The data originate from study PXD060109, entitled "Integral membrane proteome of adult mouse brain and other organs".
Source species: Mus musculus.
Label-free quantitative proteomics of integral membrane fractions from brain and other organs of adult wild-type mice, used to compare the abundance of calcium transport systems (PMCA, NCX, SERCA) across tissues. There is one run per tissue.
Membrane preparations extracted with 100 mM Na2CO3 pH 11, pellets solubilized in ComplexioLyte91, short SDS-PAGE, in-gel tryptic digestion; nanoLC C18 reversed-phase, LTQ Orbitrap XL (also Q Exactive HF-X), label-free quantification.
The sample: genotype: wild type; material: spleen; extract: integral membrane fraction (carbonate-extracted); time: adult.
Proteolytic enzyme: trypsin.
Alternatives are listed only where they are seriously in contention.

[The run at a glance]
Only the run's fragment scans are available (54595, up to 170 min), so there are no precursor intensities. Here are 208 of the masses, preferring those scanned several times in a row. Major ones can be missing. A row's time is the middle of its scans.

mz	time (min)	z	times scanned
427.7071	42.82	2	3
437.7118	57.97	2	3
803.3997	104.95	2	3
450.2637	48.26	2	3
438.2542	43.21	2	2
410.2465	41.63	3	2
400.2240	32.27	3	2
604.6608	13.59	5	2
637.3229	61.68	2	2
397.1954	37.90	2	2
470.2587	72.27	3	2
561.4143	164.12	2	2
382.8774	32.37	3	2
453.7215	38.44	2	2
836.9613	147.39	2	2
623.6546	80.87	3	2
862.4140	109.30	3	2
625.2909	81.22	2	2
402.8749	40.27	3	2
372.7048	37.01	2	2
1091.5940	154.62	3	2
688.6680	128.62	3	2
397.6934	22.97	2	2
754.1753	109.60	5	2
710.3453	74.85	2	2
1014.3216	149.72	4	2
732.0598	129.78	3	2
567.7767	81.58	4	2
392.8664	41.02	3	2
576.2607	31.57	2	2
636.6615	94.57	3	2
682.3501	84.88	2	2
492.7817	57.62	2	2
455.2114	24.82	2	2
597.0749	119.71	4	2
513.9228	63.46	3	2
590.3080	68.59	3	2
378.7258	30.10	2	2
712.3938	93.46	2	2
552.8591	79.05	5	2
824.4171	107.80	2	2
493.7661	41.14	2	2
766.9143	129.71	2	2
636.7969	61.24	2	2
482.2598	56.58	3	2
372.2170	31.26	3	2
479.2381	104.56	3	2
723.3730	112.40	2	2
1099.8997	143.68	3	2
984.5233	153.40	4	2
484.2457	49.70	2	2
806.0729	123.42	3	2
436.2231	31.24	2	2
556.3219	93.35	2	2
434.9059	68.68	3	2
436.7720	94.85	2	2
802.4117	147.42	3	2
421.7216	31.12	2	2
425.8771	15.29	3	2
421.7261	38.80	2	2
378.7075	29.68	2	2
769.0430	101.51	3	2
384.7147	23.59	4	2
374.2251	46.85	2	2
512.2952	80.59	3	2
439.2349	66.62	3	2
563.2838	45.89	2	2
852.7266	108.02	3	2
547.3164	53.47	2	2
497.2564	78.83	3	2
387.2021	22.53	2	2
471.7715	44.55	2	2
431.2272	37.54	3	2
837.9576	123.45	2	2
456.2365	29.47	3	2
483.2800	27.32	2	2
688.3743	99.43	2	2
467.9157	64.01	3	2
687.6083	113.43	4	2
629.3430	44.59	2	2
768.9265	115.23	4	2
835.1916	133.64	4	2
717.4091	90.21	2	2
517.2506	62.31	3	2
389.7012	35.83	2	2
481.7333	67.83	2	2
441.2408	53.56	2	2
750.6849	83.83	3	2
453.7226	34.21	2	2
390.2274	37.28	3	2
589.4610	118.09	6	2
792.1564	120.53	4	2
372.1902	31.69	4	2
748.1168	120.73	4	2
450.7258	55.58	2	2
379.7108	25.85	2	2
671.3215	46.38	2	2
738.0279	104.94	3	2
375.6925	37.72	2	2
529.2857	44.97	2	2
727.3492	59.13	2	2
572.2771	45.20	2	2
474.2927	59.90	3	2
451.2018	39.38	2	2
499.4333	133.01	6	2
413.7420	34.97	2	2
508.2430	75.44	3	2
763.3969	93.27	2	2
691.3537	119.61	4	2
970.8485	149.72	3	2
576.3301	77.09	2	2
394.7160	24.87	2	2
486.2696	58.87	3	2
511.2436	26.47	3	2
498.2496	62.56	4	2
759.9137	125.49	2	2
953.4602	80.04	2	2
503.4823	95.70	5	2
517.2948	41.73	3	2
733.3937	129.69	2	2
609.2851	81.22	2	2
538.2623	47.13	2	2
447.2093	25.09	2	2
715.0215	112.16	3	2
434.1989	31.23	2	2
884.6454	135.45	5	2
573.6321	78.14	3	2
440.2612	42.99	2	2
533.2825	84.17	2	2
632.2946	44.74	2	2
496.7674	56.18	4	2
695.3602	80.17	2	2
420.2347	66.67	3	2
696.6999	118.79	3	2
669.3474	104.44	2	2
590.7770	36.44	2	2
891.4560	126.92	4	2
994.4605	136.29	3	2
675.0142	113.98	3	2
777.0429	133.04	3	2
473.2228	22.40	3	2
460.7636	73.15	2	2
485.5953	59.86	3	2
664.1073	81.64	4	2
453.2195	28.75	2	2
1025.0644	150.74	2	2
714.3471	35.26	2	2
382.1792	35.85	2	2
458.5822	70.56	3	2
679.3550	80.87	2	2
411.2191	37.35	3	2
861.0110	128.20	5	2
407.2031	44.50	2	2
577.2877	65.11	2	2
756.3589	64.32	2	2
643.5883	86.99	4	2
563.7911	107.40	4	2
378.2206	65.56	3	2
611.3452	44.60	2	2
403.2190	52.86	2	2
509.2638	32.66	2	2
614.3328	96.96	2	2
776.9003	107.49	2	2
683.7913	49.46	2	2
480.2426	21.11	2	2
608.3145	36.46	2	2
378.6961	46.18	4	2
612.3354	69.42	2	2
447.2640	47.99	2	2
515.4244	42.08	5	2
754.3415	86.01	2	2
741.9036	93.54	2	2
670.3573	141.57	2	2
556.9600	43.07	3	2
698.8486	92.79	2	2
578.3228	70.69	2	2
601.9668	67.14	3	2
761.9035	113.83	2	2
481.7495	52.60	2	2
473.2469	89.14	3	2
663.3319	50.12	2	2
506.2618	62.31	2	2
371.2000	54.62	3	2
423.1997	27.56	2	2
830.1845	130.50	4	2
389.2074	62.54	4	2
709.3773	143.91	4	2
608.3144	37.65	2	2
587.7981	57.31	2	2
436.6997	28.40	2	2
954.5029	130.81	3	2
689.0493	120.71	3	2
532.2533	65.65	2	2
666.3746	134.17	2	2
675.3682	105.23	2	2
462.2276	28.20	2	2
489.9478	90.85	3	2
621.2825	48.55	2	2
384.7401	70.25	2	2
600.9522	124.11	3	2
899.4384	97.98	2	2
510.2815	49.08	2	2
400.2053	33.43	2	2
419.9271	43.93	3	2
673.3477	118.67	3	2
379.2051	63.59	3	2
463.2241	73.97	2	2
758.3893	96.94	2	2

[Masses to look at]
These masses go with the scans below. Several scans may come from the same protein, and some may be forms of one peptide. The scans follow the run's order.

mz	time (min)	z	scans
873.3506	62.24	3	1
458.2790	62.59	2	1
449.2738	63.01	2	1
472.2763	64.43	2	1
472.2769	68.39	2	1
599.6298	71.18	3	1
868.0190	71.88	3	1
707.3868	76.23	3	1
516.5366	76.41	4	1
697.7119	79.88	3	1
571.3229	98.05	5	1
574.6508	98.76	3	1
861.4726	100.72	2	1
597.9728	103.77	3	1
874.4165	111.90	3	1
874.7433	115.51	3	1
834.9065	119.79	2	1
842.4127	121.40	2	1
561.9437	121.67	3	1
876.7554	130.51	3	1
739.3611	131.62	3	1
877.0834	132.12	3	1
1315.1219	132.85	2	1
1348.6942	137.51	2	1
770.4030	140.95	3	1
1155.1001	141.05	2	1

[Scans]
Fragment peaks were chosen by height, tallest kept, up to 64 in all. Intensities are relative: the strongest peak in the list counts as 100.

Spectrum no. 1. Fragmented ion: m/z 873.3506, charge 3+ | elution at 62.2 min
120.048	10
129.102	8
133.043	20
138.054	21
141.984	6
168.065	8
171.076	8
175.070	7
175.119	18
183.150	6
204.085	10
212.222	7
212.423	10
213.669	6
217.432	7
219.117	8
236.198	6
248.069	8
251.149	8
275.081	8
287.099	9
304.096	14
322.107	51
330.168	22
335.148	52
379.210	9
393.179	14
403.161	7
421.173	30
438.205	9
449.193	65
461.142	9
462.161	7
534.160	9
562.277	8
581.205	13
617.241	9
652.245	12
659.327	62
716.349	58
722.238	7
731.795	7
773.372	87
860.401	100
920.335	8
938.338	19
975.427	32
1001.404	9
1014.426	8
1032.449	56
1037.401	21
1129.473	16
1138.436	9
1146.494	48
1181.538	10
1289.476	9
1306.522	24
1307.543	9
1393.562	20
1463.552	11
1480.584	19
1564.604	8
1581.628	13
Peptide: SSM(ox)VC(cam)AGGDGVTSSC(cam)NGDSGGPLNC(cam)R (99%)
From: Chymotrypsin-like elastase family member 2A (Cela2a, P05208)
Interpreted peaks: 133.043 is imm C(cam), 175.070 is b2, 175.119 is y1, 248.069 is int(SC(cam)), 275.081 is int(C(cam)N), 287.099 is int(NGD), 304.096 is b3-H2O, 322.107 is b3, 330.168 is y5^2, 335.148 is y2, 393.179 is a4, 403.161 is b4-H2O, 421.173 is b4, 449.193 is y3, 562.277 is y4, 581.205 is b5, 652.245 is b6, 659.327 is y5, 716.349 is y6, 731.795 is y14-H2O^2, 773.372 is y7, 860.401 is y8, 938.338 is b10, 975.427 is y9, 1014.426 is y10-H2O, 1032.449 is y10, 1037.401 is b11, 1129.473 is y11-NH3, 1138.436 is b12, 1146.494 is y11, 1306.522 is y12, 1393.562 is y13, 1463.552 is y14-NH3, 1480.584 is y14, 1564.604 is y15-NH3, 1581.628 is y15

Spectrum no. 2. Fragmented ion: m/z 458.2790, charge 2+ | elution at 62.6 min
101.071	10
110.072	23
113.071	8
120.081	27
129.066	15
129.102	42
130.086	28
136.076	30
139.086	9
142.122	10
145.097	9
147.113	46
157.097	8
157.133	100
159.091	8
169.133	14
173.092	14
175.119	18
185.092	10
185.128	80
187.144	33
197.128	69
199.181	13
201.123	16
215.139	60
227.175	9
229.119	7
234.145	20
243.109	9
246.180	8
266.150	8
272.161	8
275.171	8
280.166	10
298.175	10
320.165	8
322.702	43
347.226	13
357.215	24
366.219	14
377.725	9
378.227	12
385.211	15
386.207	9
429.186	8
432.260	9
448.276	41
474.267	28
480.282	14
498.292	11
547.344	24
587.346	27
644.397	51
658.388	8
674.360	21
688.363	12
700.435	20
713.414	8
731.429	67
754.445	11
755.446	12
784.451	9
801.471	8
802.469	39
Peptide: LASPVTLSK (99%)
From: Chymotrypsin-like elastase family member 2A (Cela2a, P05208)
Interpreted peaks: 129.102 is y1-H2O, 130.086 is y1-NH3, 147.113 is y1, 157.097 is int(SP-CO), 157.133 is a2, 169.133 is int(PV-CO), 185.092 is int(SP), 185.128 is b2, 187.144 is int(TL-CO), 197.128 is int(PV), 201.123 is int(VT), 215.139 is int(TL), 234.145 is y2, 272.161 is b3, 280.166 is int(PVT-H2O), 298.175 is int(PVT), 322.702 is y6^2, 347.226 is y3, 357.215 is y7-H2O^2, 366.219 is y7^2, 385.211 is int(SPVT), 448.276 is y4, 498.292 is int(PVTLS), 547.344 is y5, 644.397 is y6, 713.414 is y7-H2O, 731.429 is y7, 784.451 is y8-H2O, 802.469 is y8

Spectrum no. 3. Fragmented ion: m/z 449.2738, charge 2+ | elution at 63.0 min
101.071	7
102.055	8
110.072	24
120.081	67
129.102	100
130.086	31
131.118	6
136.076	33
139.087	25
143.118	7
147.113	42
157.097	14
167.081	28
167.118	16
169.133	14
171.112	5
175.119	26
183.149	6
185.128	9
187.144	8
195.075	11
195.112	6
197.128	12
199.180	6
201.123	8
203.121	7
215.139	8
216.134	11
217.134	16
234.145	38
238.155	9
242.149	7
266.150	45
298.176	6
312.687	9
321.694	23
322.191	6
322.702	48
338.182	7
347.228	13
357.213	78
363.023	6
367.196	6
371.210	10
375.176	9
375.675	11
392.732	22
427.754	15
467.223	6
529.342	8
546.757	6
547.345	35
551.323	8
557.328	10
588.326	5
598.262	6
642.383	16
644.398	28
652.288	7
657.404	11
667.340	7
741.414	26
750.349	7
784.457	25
Peptide: no peptide assigned

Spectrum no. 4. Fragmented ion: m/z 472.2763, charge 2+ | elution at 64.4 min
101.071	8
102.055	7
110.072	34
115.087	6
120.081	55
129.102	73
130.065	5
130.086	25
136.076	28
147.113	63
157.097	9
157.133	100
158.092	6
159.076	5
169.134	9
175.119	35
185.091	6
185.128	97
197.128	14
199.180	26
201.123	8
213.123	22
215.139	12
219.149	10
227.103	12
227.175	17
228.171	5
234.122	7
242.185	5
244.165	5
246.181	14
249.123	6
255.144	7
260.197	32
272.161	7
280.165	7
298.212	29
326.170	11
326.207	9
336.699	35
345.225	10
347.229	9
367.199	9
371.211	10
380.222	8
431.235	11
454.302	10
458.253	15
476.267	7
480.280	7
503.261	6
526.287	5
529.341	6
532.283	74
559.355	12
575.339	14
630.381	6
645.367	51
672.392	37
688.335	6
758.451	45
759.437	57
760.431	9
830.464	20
Relative to scan 2, this peptide measures about 27.99 Da heavier. The peaks in common include scan 2's b2, b3, y1 and y3. Moved by the same mass, divided by the ion's charge: that scan's y4 to 476.267, y5 to 575.339, y6 to 672.392, y6^2 to 336.699, y8 to 830.464.
Peptide: LASPVT(fo)LSK (75%); LASPVTLS(fo)K (10%); LASPVT(fo)SLK (5%)
From: Chymotrypsin-like elastase family member 2A (Cela2a, P05208)
Interpreted peaks under the best match: 129.102 is y1-H2O, 130.086 is y1-NH3, 147.113 is y1, 157.133 is a2, 185.128 is b2, 244.165 is a3, 272.161 is b3, 326.170 is int(PVT(fo)), 336.699 is y6^2, 347.229 is y3, 371.211 is y7-H2O^2, 476.267 is y4, 526.287 is int(PVT(fo)LS), 575.339 is y5, 672.392 is y6, 830.464 is y8

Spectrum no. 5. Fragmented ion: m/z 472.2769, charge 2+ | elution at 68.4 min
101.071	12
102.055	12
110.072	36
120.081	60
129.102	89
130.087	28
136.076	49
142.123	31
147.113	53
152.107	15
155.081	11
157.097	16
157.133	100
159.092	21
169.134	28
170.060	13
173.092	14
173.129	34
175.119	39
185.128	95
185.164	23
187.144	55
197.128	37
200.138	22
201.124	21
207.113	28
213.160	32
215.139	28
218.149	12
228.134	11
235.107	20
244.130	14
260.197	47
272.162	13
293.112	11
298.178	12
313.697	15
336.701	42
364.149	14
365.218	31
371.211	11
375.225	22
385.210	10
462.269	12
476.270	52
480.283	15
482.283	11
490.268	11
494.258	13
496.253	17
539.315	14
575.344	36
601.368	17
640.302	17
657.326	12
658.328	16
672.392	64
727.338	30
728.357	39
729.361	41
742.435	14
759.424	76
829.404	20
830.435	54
Against scan 2, the neutral mass is about 28.00 Da heavier. Recurring here: that scan's b2, b3 and y1. Shifted by that mass, divided by the ion's charge: that scan's y3 to 375.225, y4 to 476.270, y5 to 575.344, y6 to 672.392, y6^2 to 336.701.
Peptide: LASPVTLS(fo)K (90%)
From: Chymotrypsin-like elastase family member 2A (Cela2a, P05208)
Interpreted peaks: 129.102 is y1-H2O, 130.087 is y1-NH3, 147.113 is y1, 157.133 is a2, 185.128 is b2, 244.130 is y2-H2O, 272.162 is b3, 298.178 is int(PVT), 336.701 is y6^2, 371.211 is y7-H2O^2, 375.225 is y3, 385.210 is int(SPVT), 476.270 is y4, 575.344 is y5, 672.392 is y6, 759.424 is y7

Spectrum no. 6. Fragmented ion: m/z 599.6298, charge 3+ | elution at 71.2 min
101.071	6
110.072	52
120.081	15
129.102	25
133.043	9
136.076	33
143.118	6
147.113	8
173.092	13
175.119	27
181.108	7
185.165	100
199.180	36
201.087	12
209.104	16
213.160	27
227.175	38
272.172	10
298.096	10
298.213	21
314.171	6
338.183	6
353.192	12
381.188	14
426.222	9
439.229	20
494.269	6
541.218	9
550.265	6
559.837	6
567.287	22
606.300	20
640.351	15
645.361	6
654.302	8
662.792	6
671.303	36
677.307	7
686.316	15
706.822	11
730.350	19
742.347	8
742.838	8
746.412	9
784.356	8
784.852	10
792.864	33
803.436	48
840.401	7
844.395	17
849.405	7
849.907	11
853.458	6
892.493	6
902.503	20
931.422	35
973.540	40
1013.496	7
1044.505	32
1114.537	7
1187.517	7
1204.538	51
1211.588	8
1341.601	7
Peptide: VLTAAHC(cam)LSNYQTYR (99%)
From: Chymotrypsin-like elastase family member 2A (Cela2a, P05208)
Interpreted peaks: 101.071 is imm Q, 110.072 is imm H, 133.043 is imm C(cam), 136.076 is imm Y, 173.092 is int(TA), 175.119 is y1, 181.108 is int(AH-CO), 185.165 is a2, 209.104 is int(AH), 213.160 is b2, 298.096 is int(HC(cam)), 338.183 is y2, 381.188 is int(TAAH), 439.229 is y3, 550.265 is y4-NH3, 567.287 is y4, 662.792 is y10-NH3^2, 671.303 is y10^2, 706.822 is y11^2, 730.350 is y5, 742.347 is y12^2, 784.356 is y13-NH3^2, 784.852 is y13-NH3^2 iso1, 792.864 is y13^2, 840.401 is y14-H2O^2, 844.395 is y6, 849.405 is y14^2, 849.907 is y14^2 iso1, 931.422 is y7, 1044.505 is y8, 1187.517 is y9-NH3, 1204.538 is y9, 1341.601 is y10

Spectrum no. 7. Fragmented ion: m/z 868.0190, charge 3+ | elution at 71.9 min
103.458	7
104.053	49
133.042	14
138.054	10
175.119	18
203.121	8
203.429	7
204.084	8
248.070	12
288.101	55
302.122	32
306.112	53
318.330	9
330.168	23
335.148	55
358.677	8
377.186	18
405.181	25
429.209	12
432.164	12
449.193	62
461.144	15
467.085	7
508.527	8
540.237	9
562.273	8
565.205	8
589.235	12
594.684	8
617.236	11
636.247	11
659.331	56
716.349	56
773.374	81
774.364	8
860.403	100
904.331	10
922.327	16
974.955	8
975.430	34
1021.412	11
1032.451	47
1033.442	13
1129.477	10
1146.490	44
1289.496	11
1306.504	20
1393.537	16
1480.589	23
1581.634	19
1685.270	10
Relative to scan 1, this peptide measures about 15.99 Da lighter. The peaks in common include scan 1's y8, y9, y10, y11, y12, y13, y14 and y15. Shifted by that mass: that scan's b3 to 306.112, b4 to 405.181, b5 to 565.205, b6 to 636.247, b10 to 922.327.
Peptide: SSMVC(cam)AGGDGVTSSC(cam)NGDSGGPLNC(cam)R (99%)
From: Chymotrypsin-like elastase family member 2A (Cela2a, P05208)
Interpreted peaks: 104.053 is imm M, 133.042 is imm C(cam), 175.119 is y1, 248.070 is int(SC(cam)), 288.101 is b3-H2O, 306.112 is b3, 330.168 is y5^2, 335.148 is y2, 358.677 is y6^2, 377.186 is a4, 405.181 is b4, 432.164 is y3-NH3, 449.193 is y3, 562.273 is y4, 565.205 is b5, 636.247 is b6, 659.331 is y5, 716.349 is y6, 773.374 is y7, 860.403 is y8, 904.331 is b10-H2O, 922.327 is b10, 975.430 is y9, 1021.412 is b11, 1032.451 is y10, 1129.477 is y11-NH3, 1146.490 is y11, 1289.496 is y12-NH3, 1306.504 is y12, 1393.537 is y13, 1480.589 is y14, 1581.634 is y15

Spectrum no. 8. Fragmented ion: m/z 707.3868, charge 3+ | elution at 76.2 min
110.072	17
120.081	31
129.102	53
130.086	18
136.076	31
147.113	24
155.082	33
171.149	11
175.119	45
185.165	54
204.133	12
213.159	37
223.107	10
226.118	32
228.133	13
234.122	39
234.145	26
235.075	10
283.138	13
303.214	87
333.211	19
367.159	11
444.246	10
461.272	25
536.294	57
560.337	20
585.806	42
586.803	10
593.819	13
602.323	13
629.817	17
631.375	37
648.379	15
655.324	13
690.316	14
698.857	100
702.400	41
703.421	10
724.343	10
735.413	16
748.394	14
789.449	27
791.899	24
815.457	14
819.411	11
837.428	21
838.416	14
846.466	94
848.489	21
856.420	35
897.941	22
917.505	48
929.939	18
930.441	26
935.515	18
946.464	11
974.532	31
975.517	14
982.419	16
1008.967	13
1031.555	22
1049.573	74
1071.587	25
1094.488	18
Peptide: VLLGAH(cam)SLSNPGAGSAAVQVSK (70%)
From: Chymotrypsin-like elastase family member 2A (Cela2a, P05208), if the peptide is right
Interpreted peaks: 110.072 is imm H, 129.102 is y1-H2O, 130.086 is y1-NH3, 147.113 is y1, 155.082 is int(PG), 185.165 is a2, 213.159 is b2, 226.118 is int(PGA), 228.133 is int(VQ), 234.145 is y2, 283.138 is int(PGAG), 333.211 is y3, 444.246 is y4-NH3, 461.272 is y4, 536.294 is y12^2, 560.337 is y5, 593.819 is b12-NH3^2, 602.323 is b12^2, 631.375 is y6, 648.379 is b6, 735.413 is b7, 789.449 is y8, 846.466 is y9, 848.489 is b8, 897.941 is y19^2, 917.505 is y10, 935.515 is b9, 974.532 is y11, 1031.555 is b10-H2O, 1049.573 is b10, 1071.587 is y12

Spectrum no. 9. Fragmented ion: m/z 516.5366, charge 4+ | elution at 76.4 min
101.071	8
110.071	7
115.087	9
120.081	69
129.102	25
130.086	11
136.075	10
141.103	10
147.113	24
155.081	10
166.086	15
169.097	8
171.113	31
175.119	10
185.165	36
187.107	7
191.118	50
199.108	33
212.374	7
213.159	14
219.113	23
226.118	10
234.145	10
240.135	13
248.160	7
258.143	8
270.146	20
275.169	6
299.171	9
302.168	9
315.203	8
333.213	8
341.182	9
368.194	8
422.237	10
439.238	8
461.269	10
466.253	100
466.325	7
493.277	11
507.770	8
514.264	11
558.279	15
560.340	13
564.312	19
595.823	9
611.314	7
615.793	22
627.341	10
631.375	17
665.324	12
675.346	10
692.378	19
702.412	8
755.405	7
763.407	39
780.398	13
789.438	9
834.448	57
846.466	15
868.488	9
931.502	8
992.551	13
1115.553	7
Peptide: VLLGAHSLSNPGAGSAAVQVSK (99%)
From: Chymotrypsin-like elastase family member 2A (Cela2a, P05208)
Interpreted peaks: 101.071 is imm Q, 110.071 is imm H, 129.102 is y1-H2O, 130.086 is y1-NH3, 147.113 is y1, 185.165 is a2, 213.159 is b2, 234.145 is y2, 315.203 is y3-H2O, 333.213 is y3, 461.269 is y4, 560.340 is y5, 631.375 is y6, 702.412 is y7, 789.438 is y8, 846.466 is y9, 992.551 is b10
Likely also present: AFVDSC(cam)LQLHETK (3+), giving 219.113 is b2, 248.160 is y2, 514.264 is y4, 627.341 is y5, 755.405 is y6, 868.488 is y7, 1115.553 is y9

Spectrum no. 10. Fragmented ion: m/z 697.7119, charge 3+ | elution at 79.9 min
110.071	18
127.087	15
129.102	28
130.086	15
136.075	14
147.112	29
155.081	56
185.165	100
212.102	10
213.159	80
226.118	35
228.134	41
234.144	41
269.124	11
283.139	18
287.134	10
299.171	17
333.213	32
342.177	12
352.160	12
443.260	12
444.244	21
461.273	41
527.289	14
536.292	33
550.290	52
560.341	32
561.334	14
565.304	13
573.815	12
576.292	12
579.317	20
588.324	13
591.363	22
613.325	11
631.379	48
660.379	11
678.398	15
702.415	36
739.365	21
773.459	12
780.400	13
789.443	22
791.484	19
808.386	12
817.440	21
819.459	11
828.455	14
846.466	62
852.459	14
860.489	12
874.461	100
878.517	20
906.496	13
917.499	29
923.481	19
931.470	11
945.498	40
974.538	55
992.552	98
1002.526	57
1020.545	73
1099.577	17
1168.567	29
Compared with scan 9, this peptide measures about 28.00 Da heavier. The peaks in common include that scan's b10, y1, y2, y3, y4, y5, y6 and y7. Shifted by that mass: that scan's y8 to 817.440, y9 to 874.461.
Peptide: VLLGAHSLSNPGAGS(fo)AAVQVSK (80%)
From: Chymotrypsin-like elastase family member 2A (Cela2a, P05208), if the peptide is right
Interpreted peaks: 110.071 is imm H, 127.087 is int(PG-CO), 129.102 is y1-H2O, 130.086 is y1-NH3, 147.112 is y1, 155.081 is int(PG), 185.165 is a2, 212.102 is int(NP), 213.159 is b2, 226.118 is int(PGA), 228.134 is int(VQ), 234.144 is y2, 269.124 is int(NPG), 283.139 is int(PGAG), 299.171 is int(AVQ), 333.213 is y3, 443.260 is y4-H2O, 444.244 is y4-NH3, 461.273 is y4, 536.292 is b11-H2O^2, 550.290 is y12^2, 560.341 is y5, 565.304 is b12-NH3^2, 573.815 is b12^2, 591.363 is b6, 631.379 is y6, 660.379 is b7-H2O, 678.398 is b7, 702.415 is y7, 773.459 is b8-H2O, 791.484 is b8, 817.440 is y8, 860.489 is b9-H2O, 874.461 is y9, 878.517 is b9, 931.470 is y20-NH3^2, 945.498 is y10, 974.538 is b10-H2O, 992.552 is b10, 1002.526 is y11, 1099.577 is y12

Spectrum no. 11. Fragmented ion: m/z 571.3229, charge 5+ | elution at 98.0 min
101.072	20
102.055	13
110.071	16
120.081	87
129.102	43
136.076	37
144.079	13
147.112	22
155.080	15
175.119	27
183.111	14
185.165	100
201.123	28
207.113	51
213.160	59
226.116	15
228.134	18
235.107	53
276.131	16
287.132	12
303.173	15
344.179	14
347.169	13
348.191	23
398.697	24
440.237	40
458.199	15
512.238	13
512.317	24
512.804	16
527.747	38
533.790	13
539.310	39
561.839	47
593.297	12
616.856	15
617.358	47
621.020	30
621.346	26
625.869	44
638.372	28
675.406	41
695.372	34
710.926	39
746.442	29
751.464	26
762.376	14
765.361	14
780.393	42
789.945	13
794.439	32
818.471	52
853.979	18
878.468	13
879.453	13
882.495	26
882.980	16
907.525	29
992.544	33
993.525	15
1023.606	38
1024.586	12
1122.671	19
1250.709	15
Relative to scan 9, this peptide measures about 789.46 Da heavier. The peaks in common include that scan's b2 and b10. Moved by the same mass: that scan's y2 to 1023.606 (y8 here), y3 to 1122.671 (y9 here).
Peptide: VLLGAHSLSNPGAGSAAVQVSK(cam)LVVHQR (75%)
From: Chymotrypsin-like elastase family member 2A (Cela2a, P05208), if the peptide is right
Interpreted peaks: 101.072 is imm Q, 110.071 is imm H, 155.080 is int(PG), 175.119 is y1, 183.111 is int(SL-H2O), 185.165 is a2, 201.123 is int(SL), 213.160 is b2, 226.116 is int(PGA), 228.134 is int(VQ), 303.173 is y2, 440.237 is y3, 539.310 is y4, 561.839 is y9^2, 616.856 is y10-H2O^2, 617.358 is y10-NH3^2, 621.020 is y18^3, 621.346 is y5-NH3, 625.869 is y10^2, 638.372 is y5, 675.406 is y11^2, 710.926 is y12^2, 746.442 is y13^2, 751.464 is y6, 789.945 is y14^2, 818.471 is y15^2, 853.979 is y16^2, 882.495 is y17^2, 992.544 is b10, 1023.606 is y8, 1122.671 is y9

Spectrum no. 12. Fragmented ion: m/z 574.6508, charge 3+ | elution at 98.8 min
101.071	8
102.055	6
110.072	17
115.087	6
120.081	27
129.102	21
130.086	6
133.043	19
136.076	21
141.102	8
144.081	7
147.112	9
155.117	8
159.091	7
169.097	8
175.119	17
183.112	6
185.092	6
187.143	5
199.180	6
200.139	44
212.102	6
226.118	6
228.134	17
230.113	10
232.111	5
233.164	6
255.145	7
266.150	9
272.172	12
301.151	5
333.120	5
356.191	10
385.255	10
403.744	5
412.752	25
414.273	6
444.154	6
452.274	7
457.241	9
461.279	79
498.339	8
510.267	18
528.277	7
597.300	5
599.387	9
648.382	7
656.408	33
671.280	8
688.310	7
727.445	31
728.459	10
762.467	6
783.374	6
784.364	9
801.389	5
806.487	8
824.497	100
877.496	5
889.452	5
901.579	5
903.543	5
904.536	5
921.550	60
Peptide: NIQTAC(cam)LPPAGTILPR (99%)
From: Chymotrypsin-like elastase family member 2A (Cela2a, P05208)
Interpreted peaks: 101.071 is imm Q, 133.043 is imm C(cam), 141.102 is int(PA-CO), 169.097 is int(PA), 175.119 is y1, 200.139 is a2, 212.102 is int(QT-H2O), 226.118 is int(PAG), 228.134 is b2, 230.113 is int(QT), 255.145 is y2-NH3, 266.150 is int(PPA), 272.172 is y2, 301.151 is int(QTA), 333.120 is int(TAC(cam)), 356.191 is b3, 385.255 is y3, 403.744 is y8-H2O^2, 412.752 is y8^2, 452.274 is y9-H2O^2, 457.241 is b4, 461.279 is y9^2, 498.339 is y4, 510.267 is b5-H2O, 528.277 is b5, 599.387 is y5, 656.408 is y6, 671.280 is b6-NH3, 688.310 is b6, 727.445 is y7, 783.374 is b7-H2O, 784.364 is b7-NH3, 801.389 is b7, 806.487 is y8-H2O, 824.497 is y8, 903.543 is y9-H2O, 921.550 is y9

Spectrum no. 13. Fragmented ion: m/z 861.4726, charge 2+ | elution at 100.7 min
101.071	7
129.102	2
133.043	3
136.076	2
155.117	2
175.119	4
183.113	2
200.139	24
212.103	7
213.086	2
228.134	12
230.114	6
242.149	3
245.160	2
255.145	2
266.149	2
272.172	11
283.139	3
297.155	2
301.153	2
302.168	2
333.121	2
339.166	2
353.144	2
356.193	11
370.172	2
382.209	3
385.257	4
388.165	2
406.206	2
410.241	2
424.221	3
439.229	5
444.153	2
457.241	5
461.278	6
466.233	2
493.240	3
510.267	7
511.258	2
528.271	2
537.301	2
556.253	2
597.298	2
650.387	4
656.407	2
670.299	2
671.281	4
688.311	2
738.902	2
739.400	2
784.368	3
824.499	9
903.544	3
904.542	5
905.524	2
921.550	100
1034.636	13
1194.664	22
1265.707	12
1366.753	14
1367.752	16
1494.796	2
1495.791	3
The same neutral mass as scan 12, in a different charge state, but 2 min later. Recurring here: that scan's b6, y1, y2, y3, y6, y8, y9 and y9^2.
Peptide: NIQTAC(cam)LPPAGTILPR (99%)
From: Chymotrypsin-like elastase family member 2A (Cela2a, P05208)
Interpreted peaks: 101.071 is imm Q, 133.043 is imm C(cam), 175.119 is y1, 200.139 is a2, 212.103 is int(QT-H2O), 228.134 is b2, 230.114 is int(QT), 242.149 is int(IQ), 255.145 is y2-NH3, 266.149 is int(PPA), 272.172 is y2, 283.139 is int(QTA-H2O), 301.153 is int(QTA), 333.121 is int(TAC(cam)), 339.166 is b3-NH3, 356.193 is b3, 385.257 is y3, 424.221 is int(PPAGT), 439.229 is b4-H2O, 457.241 is b4, 461.278 is y9^2, 510.267 is b5-H2O, 528.271 is b5, 537.301 is int(PPAGTI), 656.407 is y6, 670.299 is b6-H2O, 671.281 is b6-NH3, 688.311 is b6, 738.902 is y14-H2O^2, 739.400 is y14-NH3^2, 784.368 is b7-NH3, 824.499 is y8, 903.544 is y9-H2O, 921.550 is y9, 1034.636 is y10, 1194.664 is y11, 1265.707 is y12, 1366.753 is y13, 1367.752 is y13 iso1, 1494.796 is y14, 1495.791 is y14 iso1

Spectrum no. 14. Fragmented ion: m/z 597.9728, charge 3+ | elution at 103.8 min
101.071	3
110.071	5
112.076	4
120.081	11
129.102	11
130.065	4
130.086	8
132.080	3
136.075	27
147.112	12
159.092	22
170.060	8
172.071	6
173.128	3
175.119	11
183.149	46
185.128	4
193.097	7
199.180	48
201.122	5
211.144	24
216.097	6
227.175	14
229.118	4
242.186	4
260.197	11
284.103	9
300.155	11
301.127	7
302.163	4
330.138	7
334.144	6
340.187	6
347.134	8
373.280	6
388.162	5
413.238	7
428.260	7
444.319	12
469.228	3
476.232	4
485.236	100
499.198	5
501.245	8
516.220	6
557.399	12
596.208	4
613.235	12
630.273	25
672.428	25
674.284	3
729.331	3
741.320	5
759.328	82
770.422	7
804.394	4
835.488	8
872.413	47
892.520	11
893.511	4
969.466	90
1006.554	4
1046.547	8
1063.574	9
Peptide: WNSQNVGNGYDIALIK (99%)
From: Chymotrypsin-like elastase family member 2A (Cela2a, P05208)
Interpreted peaks: 101.071 is imm Q, 129.102 is y1-H2O, 130.086 is y1-NH3, 136.075 is imm Y, 147.112 is y1, 159.092 is imm W, 242.186 is y2-H2O, 260.197 is y2, 284.103 is b2-NH3, 300.155 is int(DIA), 301.127 is b2, 330.138 is int(NSQ), 373.280 is y3, 388.162 is b3, 413.238 is int(DIAL), 444.319 is y4, 499.198 is b4-NH3, 516.220 is b4, 557.399 is y5, 613.235 is b5-NH3, 672.428 is y6, 729.331 is b6, 835.488 is y7, 892.520 is y8, 1006.554 is y9, 1046.547 is y10-NH3, 1063.574 is y10
Likely also present: LLPLEEYYR (2+), giving 175.119 is y1, 227.175 is b2, 501.245 is y3, 759.328 is y5, 872.413 is y6, 969.466 is y7

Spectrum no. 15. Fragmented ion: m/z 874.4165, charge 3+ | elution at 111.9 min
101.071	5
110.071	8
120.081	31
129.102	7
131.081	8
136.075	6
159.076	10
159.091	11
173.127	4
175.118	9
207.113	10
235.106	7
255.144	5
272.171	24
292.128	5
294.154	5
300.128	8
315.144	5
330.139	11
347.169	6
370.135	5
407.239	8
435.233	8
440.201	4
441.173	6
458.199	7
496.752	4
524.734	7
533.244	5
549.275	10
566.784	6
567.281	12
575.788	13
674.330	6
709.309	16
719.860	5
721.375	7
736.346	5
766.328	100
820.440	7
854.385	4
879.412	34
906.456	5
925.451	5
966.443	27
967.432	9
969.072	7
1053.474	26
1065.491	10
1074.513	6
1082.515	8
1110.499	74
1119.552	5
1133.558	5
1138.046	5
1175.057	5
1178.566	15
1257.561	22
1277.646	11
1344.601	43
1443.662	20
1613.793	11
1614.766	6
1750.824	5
Peptide: ASNGQWQVHGIVSFGSSLGC(cam)NYPR (99%)
From: Chymotrypsin-like elastase family member 2A (Cela2a, P05208)
Interpreted peaks: 101.071 is imm Q, 110.071 is imm H, 120.081 is imm F, 131.081 is a2, 136.075 is imm Y, 159.076 is b2, 159.091 is imm W, 175.118 is y1, 207.113 is int(SF-CO), 235.106 is int(SF), 255.144 is y2-NH3, 272.171 is y2, 292.128 is int(SFG), 294.154 is int(VHG), 300.128 is int(NGQ), 315.144 is int(QW), 330.139 is b4, 407.239 is int(VHGI), 435.233 is y3, 441.173 is b5-NH3, 458.199 is b5, 524.734 is b10-NH3^2, 533.244 is b10^2, 549.275 is y4, 674.330 is b13-NH3^2, 709.309 is y5, 766.328 is y6, 854.385 is b8-NH3, 879.412 is y7, 925.451 is y17^2, 966.443 is y8, 1053.474 is y9, 1065.491 is b10, 1082.515 is y19^2, 1110.499 is y10, 1138.046 is y20-NH3^2, 1175.057 is y21^2, 1178.566 is b11, 1257.561 is y11, 1277.646 is b12, 1344.601 is y12, 1443.662 is y13, 1750.824 is y16

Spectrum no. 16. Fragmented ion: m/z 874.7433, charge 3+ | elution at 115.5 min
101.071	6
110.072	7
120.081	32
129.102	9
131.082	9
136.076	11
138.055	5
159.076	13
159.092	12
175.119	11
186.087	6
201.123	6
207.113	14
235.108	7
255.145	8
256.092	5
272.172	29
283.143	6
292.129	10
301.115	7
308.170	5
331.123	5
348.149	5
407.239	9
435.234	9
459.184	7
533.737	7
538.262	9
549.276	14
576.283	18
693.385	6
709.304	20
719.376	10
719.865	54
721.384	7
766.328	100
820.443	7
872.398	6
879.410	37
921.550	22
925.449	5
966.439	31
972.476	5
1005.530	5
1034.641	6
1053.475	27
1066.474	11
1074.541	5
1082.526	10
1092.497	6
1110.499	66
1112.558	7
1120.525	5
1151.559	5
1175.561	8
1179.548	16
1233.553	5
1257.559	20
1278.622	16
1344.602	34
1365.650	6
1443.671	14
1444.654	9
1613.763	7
Compared with scan 15, this peptide measures about 0.98 Da heavier. Shared peaks include that scan's y8, y9, y10, y11, y12, y13, y17^2 and y19^2. Shifted by that mass, divided by the ion's charge: scan 15's b4 to 331.123, b5 to 459.184, b10 to 1066.474, b10^2 to 533.737, b11 to 1179.548.
Peptide: ASN(deam)GQWQVHGIVSFGSSLGC(cam)NYPR (95%)
From: Chymotrypsin-like elastase family member 2A (Cela2a, P05208)
Interpreted peaks: 101.071 is imm Q, 110.072 is imm H, 120.081 is imm F, 131.082 is a2, 136.076 is imm Y, 159.076 is b2, 159.092 is imm W, 175.119 is y1, 186.087 is int(GQ), 201.123 is int(SL), 207.113 is int(SF-CO), 235.108 is int(SF), 255.145 is y2-NH3, 256.092 is b3-H2O, 272.172 is y2, 292.129 is int(SFG), 301.115 is int(N(deam)GQ), 308.170 is int(HGI), 331.123 is b4, 407.239 is int(VHGI), 435.234 is y3, 459.184 is b5, 533.737 is b10^2, 549.276 is y4, 709.304 is y5, 766.328 is y6, 872.398 is b8, 879.410 is y7, 925.449 is y17^2, 966.439 is y8, 1053.475 is y9, 1066.474 is b10, 1082.526 is y19^2, 1092.497 is y10-H2O, 1110.499 is y10, 1151.559 is a11, 1179.548 is b11, 1257.559 is y11, 1278.622 is b12, 1344.602 is y12, 1365.650 is b13, 1443.671 is y13, 1613.763 is y15

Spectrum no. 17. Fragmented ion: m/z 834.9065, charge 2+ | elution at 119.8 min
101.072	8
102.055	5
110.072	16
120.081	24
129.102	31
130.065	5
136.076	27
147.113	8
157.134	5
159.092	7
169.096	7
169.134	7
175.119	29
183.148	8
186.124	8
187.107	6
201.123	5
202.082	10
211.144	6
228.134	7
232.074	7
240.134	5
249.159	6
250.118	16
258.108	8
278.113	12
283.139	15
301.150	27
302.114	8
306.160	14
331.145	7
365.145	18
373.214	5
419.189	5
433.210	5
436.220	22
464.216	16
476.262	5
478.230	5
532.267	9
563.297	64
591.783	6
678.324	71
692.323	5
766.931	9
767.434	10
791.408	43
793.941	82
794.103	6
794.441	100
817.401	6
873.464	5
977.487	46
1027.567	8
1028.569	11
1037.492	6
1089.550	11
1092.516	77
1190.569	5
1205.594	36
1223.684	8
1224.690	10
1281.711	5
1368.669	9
Peptide: VSNYIDWIN(deam)SVMAR (99%)
From: Chymotrypsin-like elastase family member 2A (Cela2a, P05208)
Interpreted peaks: 136.076 is imm Y, 159.092 is imm W, 169.096 is b2-H2O, 175.119 is y1, 187.107 is b2, 202.082 is int(SN), 250.118 is int(NY-CO), 278.113 is int(NY), 283.139 is b3-H2O, 301.150 is b3, 302.114 is int(DW), 365.145 is int(SNY), 436.220 is a4, 464.216 is b4, 476.262 is y4, 478.230 is int(SNYI), 563.297 is y5, 678.324 is y6, 692.323 is b6, 791.408 is y7, 977.487 is y8, 1092.516 is y9, 1205.594 is y10, 1368.669 is y11

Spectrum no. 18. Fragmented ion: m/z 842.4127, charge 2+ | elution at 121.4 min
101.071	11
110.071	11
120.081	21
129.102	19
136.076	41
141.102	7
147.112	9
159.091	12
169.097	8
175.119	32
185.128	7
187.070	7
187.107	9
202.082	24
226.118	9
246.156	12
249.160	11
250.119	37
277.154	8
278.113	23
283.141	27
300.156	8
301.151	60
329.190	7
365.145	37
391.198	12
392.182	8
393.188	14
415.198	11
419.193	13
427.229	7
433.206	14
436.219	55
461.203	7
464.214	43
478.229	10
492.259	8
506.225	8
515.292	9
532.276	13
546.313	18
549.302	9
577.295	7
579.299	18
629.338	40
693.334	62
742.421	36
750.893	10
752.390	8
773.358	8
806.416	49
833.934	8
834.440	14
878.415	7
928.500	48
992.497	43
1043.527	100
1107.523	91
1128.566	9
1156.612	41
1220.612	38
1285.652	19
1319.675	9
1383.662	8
Relative to scan 17, this peptide measures about 15.01 Da heavier. Shared peaks include scan 17's b2, b3, b4 and y1. Moved by the same mass: scan 17's y6 to 693.334, y7 to 806.416, y8 to 992.497, y9 to 1107.523, y10 to 1220.612.
Peptide: VSNYIDWINSVM(ox)AR (99%)
From: Chymotrypsin-like elastase family member 2A (Cela2a, P05208)
Interpreted peaks: 136.076 is imm Y, 159.091 is imm W, 169.097 is b2-H2O, 175.119 is y1, 187.107 is b2, 202.082 is int(SN), 246.156 is y2, 249.160 is int(YI-CO), 250.119 is int(NY-CO), 277.154 is int(YI), 278.113 is int(NY), 283.141 is b3-H2O, 301.151 is b3, 329.190 is y3-CH4SO, 365.145 is int(SNY), 391.198 is int(NYI), 392.182 is int(YID), 393.188 is y3, 415.198 is int(IDW), 436.219 is a4, 464.214 is b4, 478.229 is int(SNYI), 492.259 is y4, 506.225 is int(NYID), 515.292 is y5-CH4SO, 549.302 is a5, 577.295 is b5, 629.338 is y6-CH4SO, 693.334 is y6, 742.421 is y7-CH4SO, 806.416 is y7, 928.500 is y8-CH4SO, 992.497 is y8, 1043.527 is y9-CH4SO, 1107.523 is y9, 1156.612 is y10-CH4SO, 1220.612 is y10, 1319.675 is y11-CH4SO, 1383.662 is y11

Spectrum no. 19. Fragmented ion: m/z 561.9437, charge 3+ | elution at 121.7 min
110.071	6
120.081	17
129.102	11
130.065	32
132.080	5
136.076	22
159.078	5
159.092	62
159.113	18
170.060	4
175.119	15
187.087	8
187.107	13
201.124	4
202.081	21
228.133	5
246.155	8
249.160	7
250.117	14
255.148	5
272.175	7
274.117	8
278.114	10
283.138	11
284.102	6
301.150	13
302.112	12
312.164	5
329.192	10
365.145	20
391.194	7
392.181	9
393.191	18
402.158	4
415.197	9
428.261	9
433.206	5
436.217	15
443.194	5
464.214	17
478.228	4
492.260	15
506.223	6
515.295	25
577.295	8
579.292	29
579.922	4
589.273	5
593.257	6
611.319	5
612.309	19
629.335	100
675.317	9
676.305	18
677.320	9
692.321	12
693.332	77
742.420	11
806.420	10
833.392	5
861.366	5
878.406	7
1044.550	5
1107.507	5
Same neutral mass as scan 18, in a different charge state and at about the same time. The peaks in common include that scan's b5, y1, y2, y3, y4, y6, y7 and y9.
Peptide: VSNYIDWINSVM(ox)AR (99%)
From: Chymotrypsin-like elastase family member 2A (Cela2a, P05208)
Interpreted peaks: 136.076 is imm Y, 159.092 is imm W, 159.113 is a2, 175.119 is y1, 187.107 is b2, 202.081 is int(SN), 228.133 is int(IN), 246.155 is y2, 250.117 is int(NY-CO), 274.117 is int(DW-CO), 278.114 is int(NY), 283.138 is b3-H2O, 301.150 is b3, 302.112 is int(DW), 329.192 is y3-CH4SO, 365.145 is int(SNY), 391.194 is int(NYI), 392.181 is int(YID), 393.191 is y3, 415.197 is int(IDW), 428.261 is y4-CH4SO, 436.217 is a4, 464.214 is b4, 478.228 is int(SNYI), 492.260 is y4, 506.223 is int(NYID), 515.295 is y5-CH4SO, 577.295 is b5, 579.292 is y5, 629.335 is y6-CH4SO, 675.317 is y6-H2O, 676.305 is y6-NH3, 692.321 is b6, 693.332 is y6, 742.420 is y7-CH4SO, 806.420 is y7, 861.366 is b7-NH3, 878.406 is b7, 1107.507 is y9

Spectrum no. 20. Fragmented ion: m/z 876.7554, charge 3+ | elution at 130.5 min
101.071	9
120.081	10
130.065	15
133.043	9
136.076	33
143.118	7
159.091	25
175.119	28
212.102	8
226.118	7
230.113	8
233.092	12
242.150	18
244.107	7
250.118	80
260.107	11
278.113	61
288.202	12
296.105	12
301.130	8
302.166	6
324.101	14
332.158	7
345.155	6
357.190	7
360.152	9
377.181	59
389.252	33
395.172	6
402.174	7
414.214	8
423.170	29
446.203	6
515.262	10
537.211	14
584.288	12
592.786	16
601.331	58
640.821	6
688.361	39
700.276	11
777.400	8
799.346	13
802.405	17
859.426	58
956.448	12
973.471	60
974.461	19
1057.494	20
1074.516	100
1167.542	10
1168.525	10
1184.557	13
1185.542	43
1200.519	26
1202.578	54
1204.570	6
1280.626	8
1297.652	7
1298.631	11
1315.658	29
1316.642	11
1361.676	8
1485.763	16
Peptide: NYVC(cam)YVTGWGLLQTNGNSPDTLR (99%)
From: Chymotrypsin-like elastase family member 2A (Cela2a, P05208)
Interpreted peaks: 101.071 is imm Q, 133.043 is imm C(cam), 136.076 is imm Y, 159.091 is imm W, 175.119 is y1, 212.102 is int(QT-H2O), 230.113 is int(QT), 242.150 is int(LQ), 244.107 is int(GW), 250.118 is a2, 260.107 is int(VC(cam)), 278.113 is b2, 288.202 is y2, 296.105 is int(C(cam)Y-CO), 301.130 is int(GWG), 324.101 is int(C(cam)Y), 345.155 is int(TGW), 357.190 is int(WGL), 360.152 is b3-NH3, 377.181 is b3, 389.252 is y3, 402.174 is int(TGWG), 414.214 is int(GWGL), 423.170 is int(YVC(cam)), 537.211 is b4, 592.786 is y11-H2O^2, 601.331 is y5, 688.361 is y6, 700.276 is b5, 799.346 is b6, 802.405 is y7, 859.426 is y8, 956.448 is y9-NH3, 973.471 is y9, 1057.494 is y10-NH3, 1074.516 is y10, 1184.557 is y11-H2O, 1185.542 is y11-NH3, 1200.519 is b10, 1202.578 is y11, 1297.652 is y12-H2O, 1298.631 is y12-NH3, 1315.658 is y12, 1485.763 is y14

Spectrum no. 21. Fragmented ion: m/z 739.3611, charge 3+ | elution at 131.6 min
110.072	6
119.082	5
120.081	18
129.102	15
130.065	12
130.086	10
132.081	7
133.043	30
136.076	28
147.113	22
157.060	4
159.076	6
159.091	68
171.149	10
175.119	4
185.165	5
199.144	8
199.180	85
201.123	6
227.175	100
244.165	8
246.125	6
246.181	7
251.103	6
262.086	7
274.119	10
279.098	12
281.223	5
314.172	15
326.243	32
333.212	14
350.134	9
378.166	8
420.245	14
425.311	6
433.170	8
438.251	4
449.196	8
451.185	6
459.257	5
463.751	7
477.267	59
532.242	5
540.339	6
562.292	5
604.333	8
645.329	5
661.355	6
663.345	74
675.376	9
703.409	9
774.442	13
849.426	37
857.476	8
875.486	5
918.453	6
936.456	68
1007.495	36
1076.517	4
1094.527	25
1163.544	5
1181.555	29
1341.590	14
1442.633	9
Peptide: LLVVDYATC(cam)SSASWWGSSVK (99%)
From: Chymotrypsin-like elastase family member 2A (Cela2a, P05208)
Interpreted peaks: 129.102 is y1-H2O, 130.086 is y1-NH3, 133.043 is imm C(cam), 136.076 is imm Y, 147.113 is y1, 159.076 is int(SA), 159.091 is imm W, 171.149 is int(VV-CO), 199.144 is int(VV), 199.180 is a2, 227.175 is b2, 246.125 is int(SW-CO), 246.181 is y2, 251.103 is int(DY-CO), 262.086 is int(TC(cam)), 274.119 is int(SW), 279.098 is int(DY), 314.172 is int(VVD), 326.243 is b3, 333.212 is y3, 350.134 is int(DYA), 378.166 is int(VDY), 420.245 is y4, 425.311 is b4, 451.185 is int(DYAT), 459.257 is y5-H2O, 477.267 is y5, 540.339 is b5, 645.329 is y6-H2O, 663.345 is y6, 703.409 is b6, 774.442 is b7, 849.426 is y7, 857.476 is b8-H2O, 875.486 is b8, 918.453 is y8-H2O, 936.456 is y8, 1007.495 is y9, 1076.517 is y10-H2O, 1094.527 is y10, 1163.544 is y11-H2O, 1181.555 is y11, 1341.590 is y12, 1442.633 is y13

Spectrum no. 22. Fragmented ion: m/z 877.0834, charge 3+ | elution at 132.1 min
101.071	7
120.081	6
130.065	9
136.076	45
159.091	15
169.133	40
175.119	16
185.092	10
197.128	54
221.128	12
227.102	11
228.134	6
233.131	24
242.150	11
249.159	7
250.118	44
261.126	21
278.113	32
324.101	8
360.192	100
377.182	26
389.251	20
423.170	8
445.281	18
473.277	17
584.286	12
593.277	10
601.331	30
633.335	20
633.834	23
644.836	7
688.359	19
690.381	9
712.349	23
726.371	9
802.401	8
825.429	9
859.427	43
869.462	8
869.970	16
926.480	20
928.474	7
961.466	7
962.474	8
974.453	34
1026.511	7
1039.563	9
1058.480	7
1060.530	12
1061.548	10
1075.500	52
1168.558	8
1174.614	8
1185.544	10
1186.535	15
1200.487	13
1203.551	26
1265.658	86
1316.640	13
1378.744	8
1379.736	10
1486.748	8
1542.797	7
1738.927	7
Compared with scan 20, this peptide measures about 0.98 Da heavier. Recurring here: that scan's b2, b3, y1, y3, y5, y6, y7 and y8. Moved by the same mass: scan 20's y9 to 974.453, y10 to 1075.500, y11 to 1203.551, y12 to 1316.640, y14 to 1486.748.
Peptide: NYVC(cam)YVTGWGLLQTN(deam)GNSPDTLR (99%)
From: Chymotrypsin-like elastase family member 2A (Cela2a, P05208)
Interpreted peaks: 101.071 is imm Q, 136.076 is imm Y, 159.091 is imm W, 175.119 is y1, 250.118 is a2, 278.113 is b2, 377.182 is b3, 389.251 is y3, 423.170 is int(YVC(cam)), 593.277 is y11-H2O^2, 601.331 is y5, 688.359 is y6, 802.401 is y7, 859.427 is y8, 974.453 is y9, 1058.480 is y10-NH3, 1075.500 is y10, 1185.544 is y11-H2O, 1186.535 is y11-NH3, 1203.551 is y11, 1316.640 is y12, 1486.748 is y14

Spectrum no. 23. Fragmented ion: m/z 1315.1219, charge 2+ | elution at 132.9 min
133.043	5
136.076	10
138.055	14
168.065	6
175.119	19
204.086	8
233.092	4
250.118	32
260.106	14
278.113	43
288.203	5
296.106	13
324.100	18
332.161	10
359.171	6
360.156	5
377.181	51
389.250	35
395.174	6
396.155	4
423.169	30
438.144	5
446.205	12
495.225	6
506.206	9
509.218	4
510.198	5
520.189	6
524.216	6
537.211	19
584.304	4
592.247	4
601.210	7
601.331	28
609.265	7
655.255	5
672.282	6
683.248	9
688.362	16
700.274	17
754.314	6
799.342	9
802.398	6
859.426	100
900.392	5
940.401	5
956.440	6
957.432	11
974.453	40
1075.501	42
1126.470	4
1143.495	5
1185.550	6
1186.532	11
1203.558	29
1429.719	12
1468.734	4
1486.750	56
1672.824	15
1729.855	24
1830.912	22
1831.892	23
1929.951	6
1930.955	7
Same neutral mass as scan 22, at another charge. Shared peaks include that scan's y5, y6, y7, y8, y9, y10, y11 and y14.
Peptide: NYVC(cam)YVTGWGLLQTN(deam)GNSPDTLR (99%)
From: Chymotrypsin-like elastase family member 2A (Cela2a, P05208)
Interpreted peaks: 133.043 is imm C(cam), 136.076 is imm Y, 175.119 is y1, 250.118 is a2, 260.106 is b2-H2O, 278.113 is b2, 288.203 is y2, 296.106 is int(C(cam)Y-CO), 324.100 is int(C(cam)Y), 359.171 is b3-H2O, 360.156 is b3-NH3, 377.181 is b3, 389.250 is y3, 423.169 is int(YVC(cam)), 509.218 is a4, 520.189 is b4-NH3, 524.216 is int(C(cam)YVT), 537.211 is b4, 584.304 is y5-NH3, 601.331 is y5, 672.282 is a5, 683.248 is b5-NH3, 688.362 is y6, 700.274 is b5, 799.342 is b6, 802.398 is y7, 859.426 is y8, 900.392 is b7, 956.440 is y9-H2O, 974.453 is y9, 1075.501 is y10, 1126.470 is b9-NH3, 1143.495 is b9, 1185.550 is y11-H2O, 1186.532 is y11-NH3, 1203.558 is y11, 1429.719 is y13, 1468.734 is y14-H2O, 1486.750 is y14, 1672.824 is y15, 1729.855 is y16, 1830.912 is y17, 1929.951 is y18, 1930.955 is y18 iso1

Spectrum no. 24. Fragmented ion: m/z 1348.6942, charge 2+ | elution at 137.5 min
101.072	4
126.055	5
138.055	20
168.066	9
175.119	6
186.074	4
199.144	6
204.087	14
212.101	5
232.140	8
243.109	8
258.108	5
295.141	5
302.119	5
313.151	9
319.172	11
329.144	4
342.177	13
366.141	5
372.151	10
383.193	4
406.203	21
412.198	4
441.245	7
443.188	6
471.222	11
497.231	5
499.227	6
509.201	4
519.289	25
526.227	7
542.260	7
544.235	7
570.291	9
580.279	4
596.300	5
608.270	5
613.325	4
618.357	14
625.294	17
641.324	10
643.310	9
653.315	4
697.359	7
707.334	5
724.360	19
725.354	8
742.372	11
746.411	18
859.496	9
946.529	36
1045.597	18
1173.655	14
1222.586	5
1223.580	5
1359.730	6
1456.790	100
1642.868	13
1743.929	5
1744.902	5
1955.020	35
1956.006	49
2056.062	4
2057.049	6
Peptide: VVGGQEATPNTWPWQVSLQVLSSGR (99%)
From: Chymotrypsin-like elastase family member 2A (Cela2a, P05208)
Interpreted peaks: 101.072 is imm Q, 175.119 is y1, 199.144 is b2, 212.101 is int(PN), 232.140 is y2, 243.109 is int(GGQ), 258.108 is int(QE), 295.141 is int(TPN-H2O), 313.151 is int(TPN), 319.172 is y3, 329.144 is int(QEA), 342.177 is int(VGGQ), 372.151 is int(GGQE), 406.203 is y4, 412.198 is int(PWQ), 441.245 is b5, 499.227 is int(PNTW), 519.289 is y5, 570.291 is b6, 613.325 is a7, 618.357 is y6, 641.324 is b7, 724.360 is b8-H2O, 725.354 is b8-NH3, 742.372 is b8, 746.411 is y7, 859.496 is y8, 946.529 is y9, 1045.597 is y10, 1173.655 is y11, 1222.586 is b12-H2O, 1223.580 is b12-NH3, 1359.730 is y12, 1456.790 is y13, 1642.868 is y14, 1743.929 is y15, 1955.020 is y17, 2056.062 is y18, 2057.049 is y18 iso1

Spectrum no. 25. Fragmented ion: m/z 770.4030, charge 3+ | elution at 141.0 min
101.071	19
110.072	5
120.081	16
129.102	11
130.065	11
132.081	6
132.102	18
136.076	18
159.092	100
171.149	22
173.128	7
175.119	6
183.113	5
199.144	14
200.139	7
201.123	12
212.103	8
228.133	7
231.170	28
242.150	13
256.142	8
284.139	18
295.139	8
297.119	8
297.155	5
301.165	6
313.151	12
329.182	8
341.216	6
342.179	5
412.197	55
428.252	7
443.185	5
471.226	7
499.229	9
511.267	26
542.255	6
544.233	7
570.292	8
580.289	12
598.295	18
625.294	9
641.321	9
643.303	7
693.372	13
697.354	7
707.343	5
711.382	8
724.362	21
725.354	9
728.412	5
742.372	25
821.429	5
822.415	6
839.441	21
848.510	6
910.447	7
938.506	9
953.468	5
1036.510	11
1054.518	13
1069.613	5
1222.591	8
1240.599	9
Relative to scan 24, this peptide measures about 387.19 Da lighter. Shared peaks include that scan's b2, b6, b7 and b8. Moved by the same mass: that scan's y5 to 132.102 (y1 here), y6 to 231.170 (y2 here), y13 to 1069.613 (y9 here).
Peptide: VVGGQEATPNTWPWQVSLQVL (99%)
From: Chymotrypsin-like elastase family member 2A (Cela2a, P05208)
Interpreted peaks: 101.071 is imm Q, 132.102 is y1, 159.092 is imm W, 171.149 is a2, 173.128 is int(SL-CO), 183.113 is int(SL-H2O), 199.144 is b2, 200.139 is int(QV-CO), 201.123 is int(SL), 212.103 is int(PN), 228.133 is int(QV), 231.170 is y2, 242.150 is int(LQ), 256.142 is int(WP-CO), 284.139 is int(WP), 295.139 is int(TPN-H2O), 313.151 is int(TPN), 329.182 is int(SLQ), 341.216 is y3-H2O, 342.179 is int(VGGQ), 412.197 is int(PWQ), 428.252 is int(QVSL), 499.229 is int(PNTW), 511.267 is int(PWQV), 570.292 is b6, 598.295 is int(PWQVS), 641.321 is b7, 711.382 is int(PWQVSL), 724.362 is b8-H2O, 725.354 is b8-NH3, 742.372 is b8, 821.429 is b9-H2O, 953.468 is b10, 1036.510 is b11-H2O, 1054.518 is b11, 1069.613 is y9, 1222.591 is b12-H2O, 1240.599 is b12

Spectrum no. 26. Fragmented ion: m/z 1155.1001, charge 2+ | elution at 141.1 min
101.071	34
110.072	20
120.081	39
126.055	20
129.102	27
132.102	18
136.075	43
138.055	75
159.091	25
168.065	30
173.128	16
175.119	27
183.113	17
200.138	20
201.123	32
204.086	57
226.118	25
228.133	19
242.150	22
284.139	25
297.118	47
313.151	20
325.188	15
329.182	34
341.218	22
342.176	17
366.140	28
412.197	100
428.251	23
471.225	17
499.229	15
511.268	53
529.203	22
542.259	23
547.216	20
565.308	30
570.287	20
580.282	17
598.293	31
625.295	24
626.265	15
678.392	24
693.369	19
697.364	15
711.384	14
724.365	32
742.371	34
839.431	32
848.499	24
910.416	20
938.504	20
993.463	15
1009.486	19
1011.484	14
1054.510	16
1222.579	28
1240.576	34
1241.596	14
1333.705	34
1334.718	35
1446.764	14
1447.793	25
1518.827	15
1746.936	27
Same neutral mass as scan 25, at another charge and at about the same time. Recurring here: that scan's b6, b8, b11, b12 and y1.
Peptide: VVGGQEATPNTWPWQVSLQVL (80%)
From: Chymotrypsin-like elastase family member 2A (Cela2a, P05208), if the peptide is right
Interpreted peaks: 101.071 is imm Q, 132.102 is y1, 159.091 is imm W, 341.218 is y3-H2O, 570.287 is b6, 724.365 is b8-H2O, 742.371 is b8, 839.431 is b9, 1054.510 is b11, 1222.579 is b12-H2O, 1240.576 is b12

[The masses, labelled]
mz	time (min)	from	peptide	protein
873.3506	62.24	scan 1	SSM(ox)VC(cam)AGGDGVTSSC(cam)NGDSGGPLNC(cam)R	Cela2a
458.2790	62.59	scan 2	LASPVTLSK	Cela2a
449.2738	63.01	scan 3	unassigned	-
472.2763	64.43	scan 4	LASPVT(fo)LSK (site uncertain)	Cela2a
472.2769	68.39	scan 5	LASPVTLS(fo)K	Cela2a
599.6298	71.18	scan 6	VLTAAHC(cam)LSNYQTYR	Cela2a
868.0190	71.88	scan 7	SSMVC(cam)AGGDGVTSSC(cam)NGDSGGPLNC(cam)R	Cela2a
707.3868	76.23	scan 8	VLLGAH(cam)SLSNPGAGSAAVQVSK (uncertain)	Cela2a, if the peptide is right
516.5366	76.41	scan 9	VLLGAHSLSNPGAGSAAVQVSK	Cela2a
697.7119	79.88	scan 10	VLLGAHSLSNPGAGS(fo)AAVQVSK (uncertain)	Cela2a, if the peptide is right
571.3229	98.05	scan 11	VLLGAHSLSNPGAGSAAVQVSK(cam)LVVHQR (uncertain)	Cela2a, if the peptide is right
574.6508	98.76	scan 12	NIQTAC(cam)LPPAGTILPR	Cela2a
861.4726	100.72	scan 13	NIQTAC(cam)LPPAGTILPR	Cela2a
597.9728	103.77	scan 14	WNSQNVGNGYDIALIK	Cela2a
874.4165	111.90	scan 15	ASNGQWQVHGIVSFGSSLGC(cam)NYPR	Cela2a
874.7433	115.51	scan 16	ASN(deam)GQWQVHGIVSFGSSLGC(cam)NYPR	Cela2a
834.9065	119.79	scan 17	VSNYIDWIN(deam)SVMAR	Cela2a
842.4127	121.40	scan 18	VSNYIDWINSVM(ox)AR	Cela2a
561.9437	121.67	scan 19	VSNYIDWINSVM(ox)AR	Cela2a
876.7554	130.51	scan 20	NYVC(cam)YVTGWGLLQTNGNSPDTLR	Cela2a
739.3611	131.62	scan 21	LLVVDYATC(cam)SSASWWGSSVK	Cela2a
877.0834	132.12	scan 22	NYVC(cam)YVTGWGLLQTN(deam)GNSPDTLR	Cela2a
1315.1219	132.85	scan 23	NYVC(cam)YVTGWGLLQTN(deam)GNSPDTLR	Cela2a
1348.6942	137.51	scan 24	VVGGQEATPNTWPWQVSLQVLSSGR	Cela2a
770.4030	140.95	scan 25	VVGGQEATPNTWPWQVSLQVL	Cela2a
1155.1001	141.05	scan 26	VVGGQEATPNTWPWQVSLQVL (uncertain)	Cela2a, if the peptide is right

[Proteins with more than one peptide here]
- Scans 1, 2, 4, 5, 6, 7, 9, 12, 13, 14, 15, 16, 17, 18, 19, 20, 21, 22, 23, 24 and 25: 12 peptides of Chymotrypsin-like elastase family member 2A (Cela2a, P05208). These scans cover residues 31-55, 70-106, 113-176, 180-249 and 257-270 of its 271 residues. Scans 8, 10, 11 and 26 may belong here too.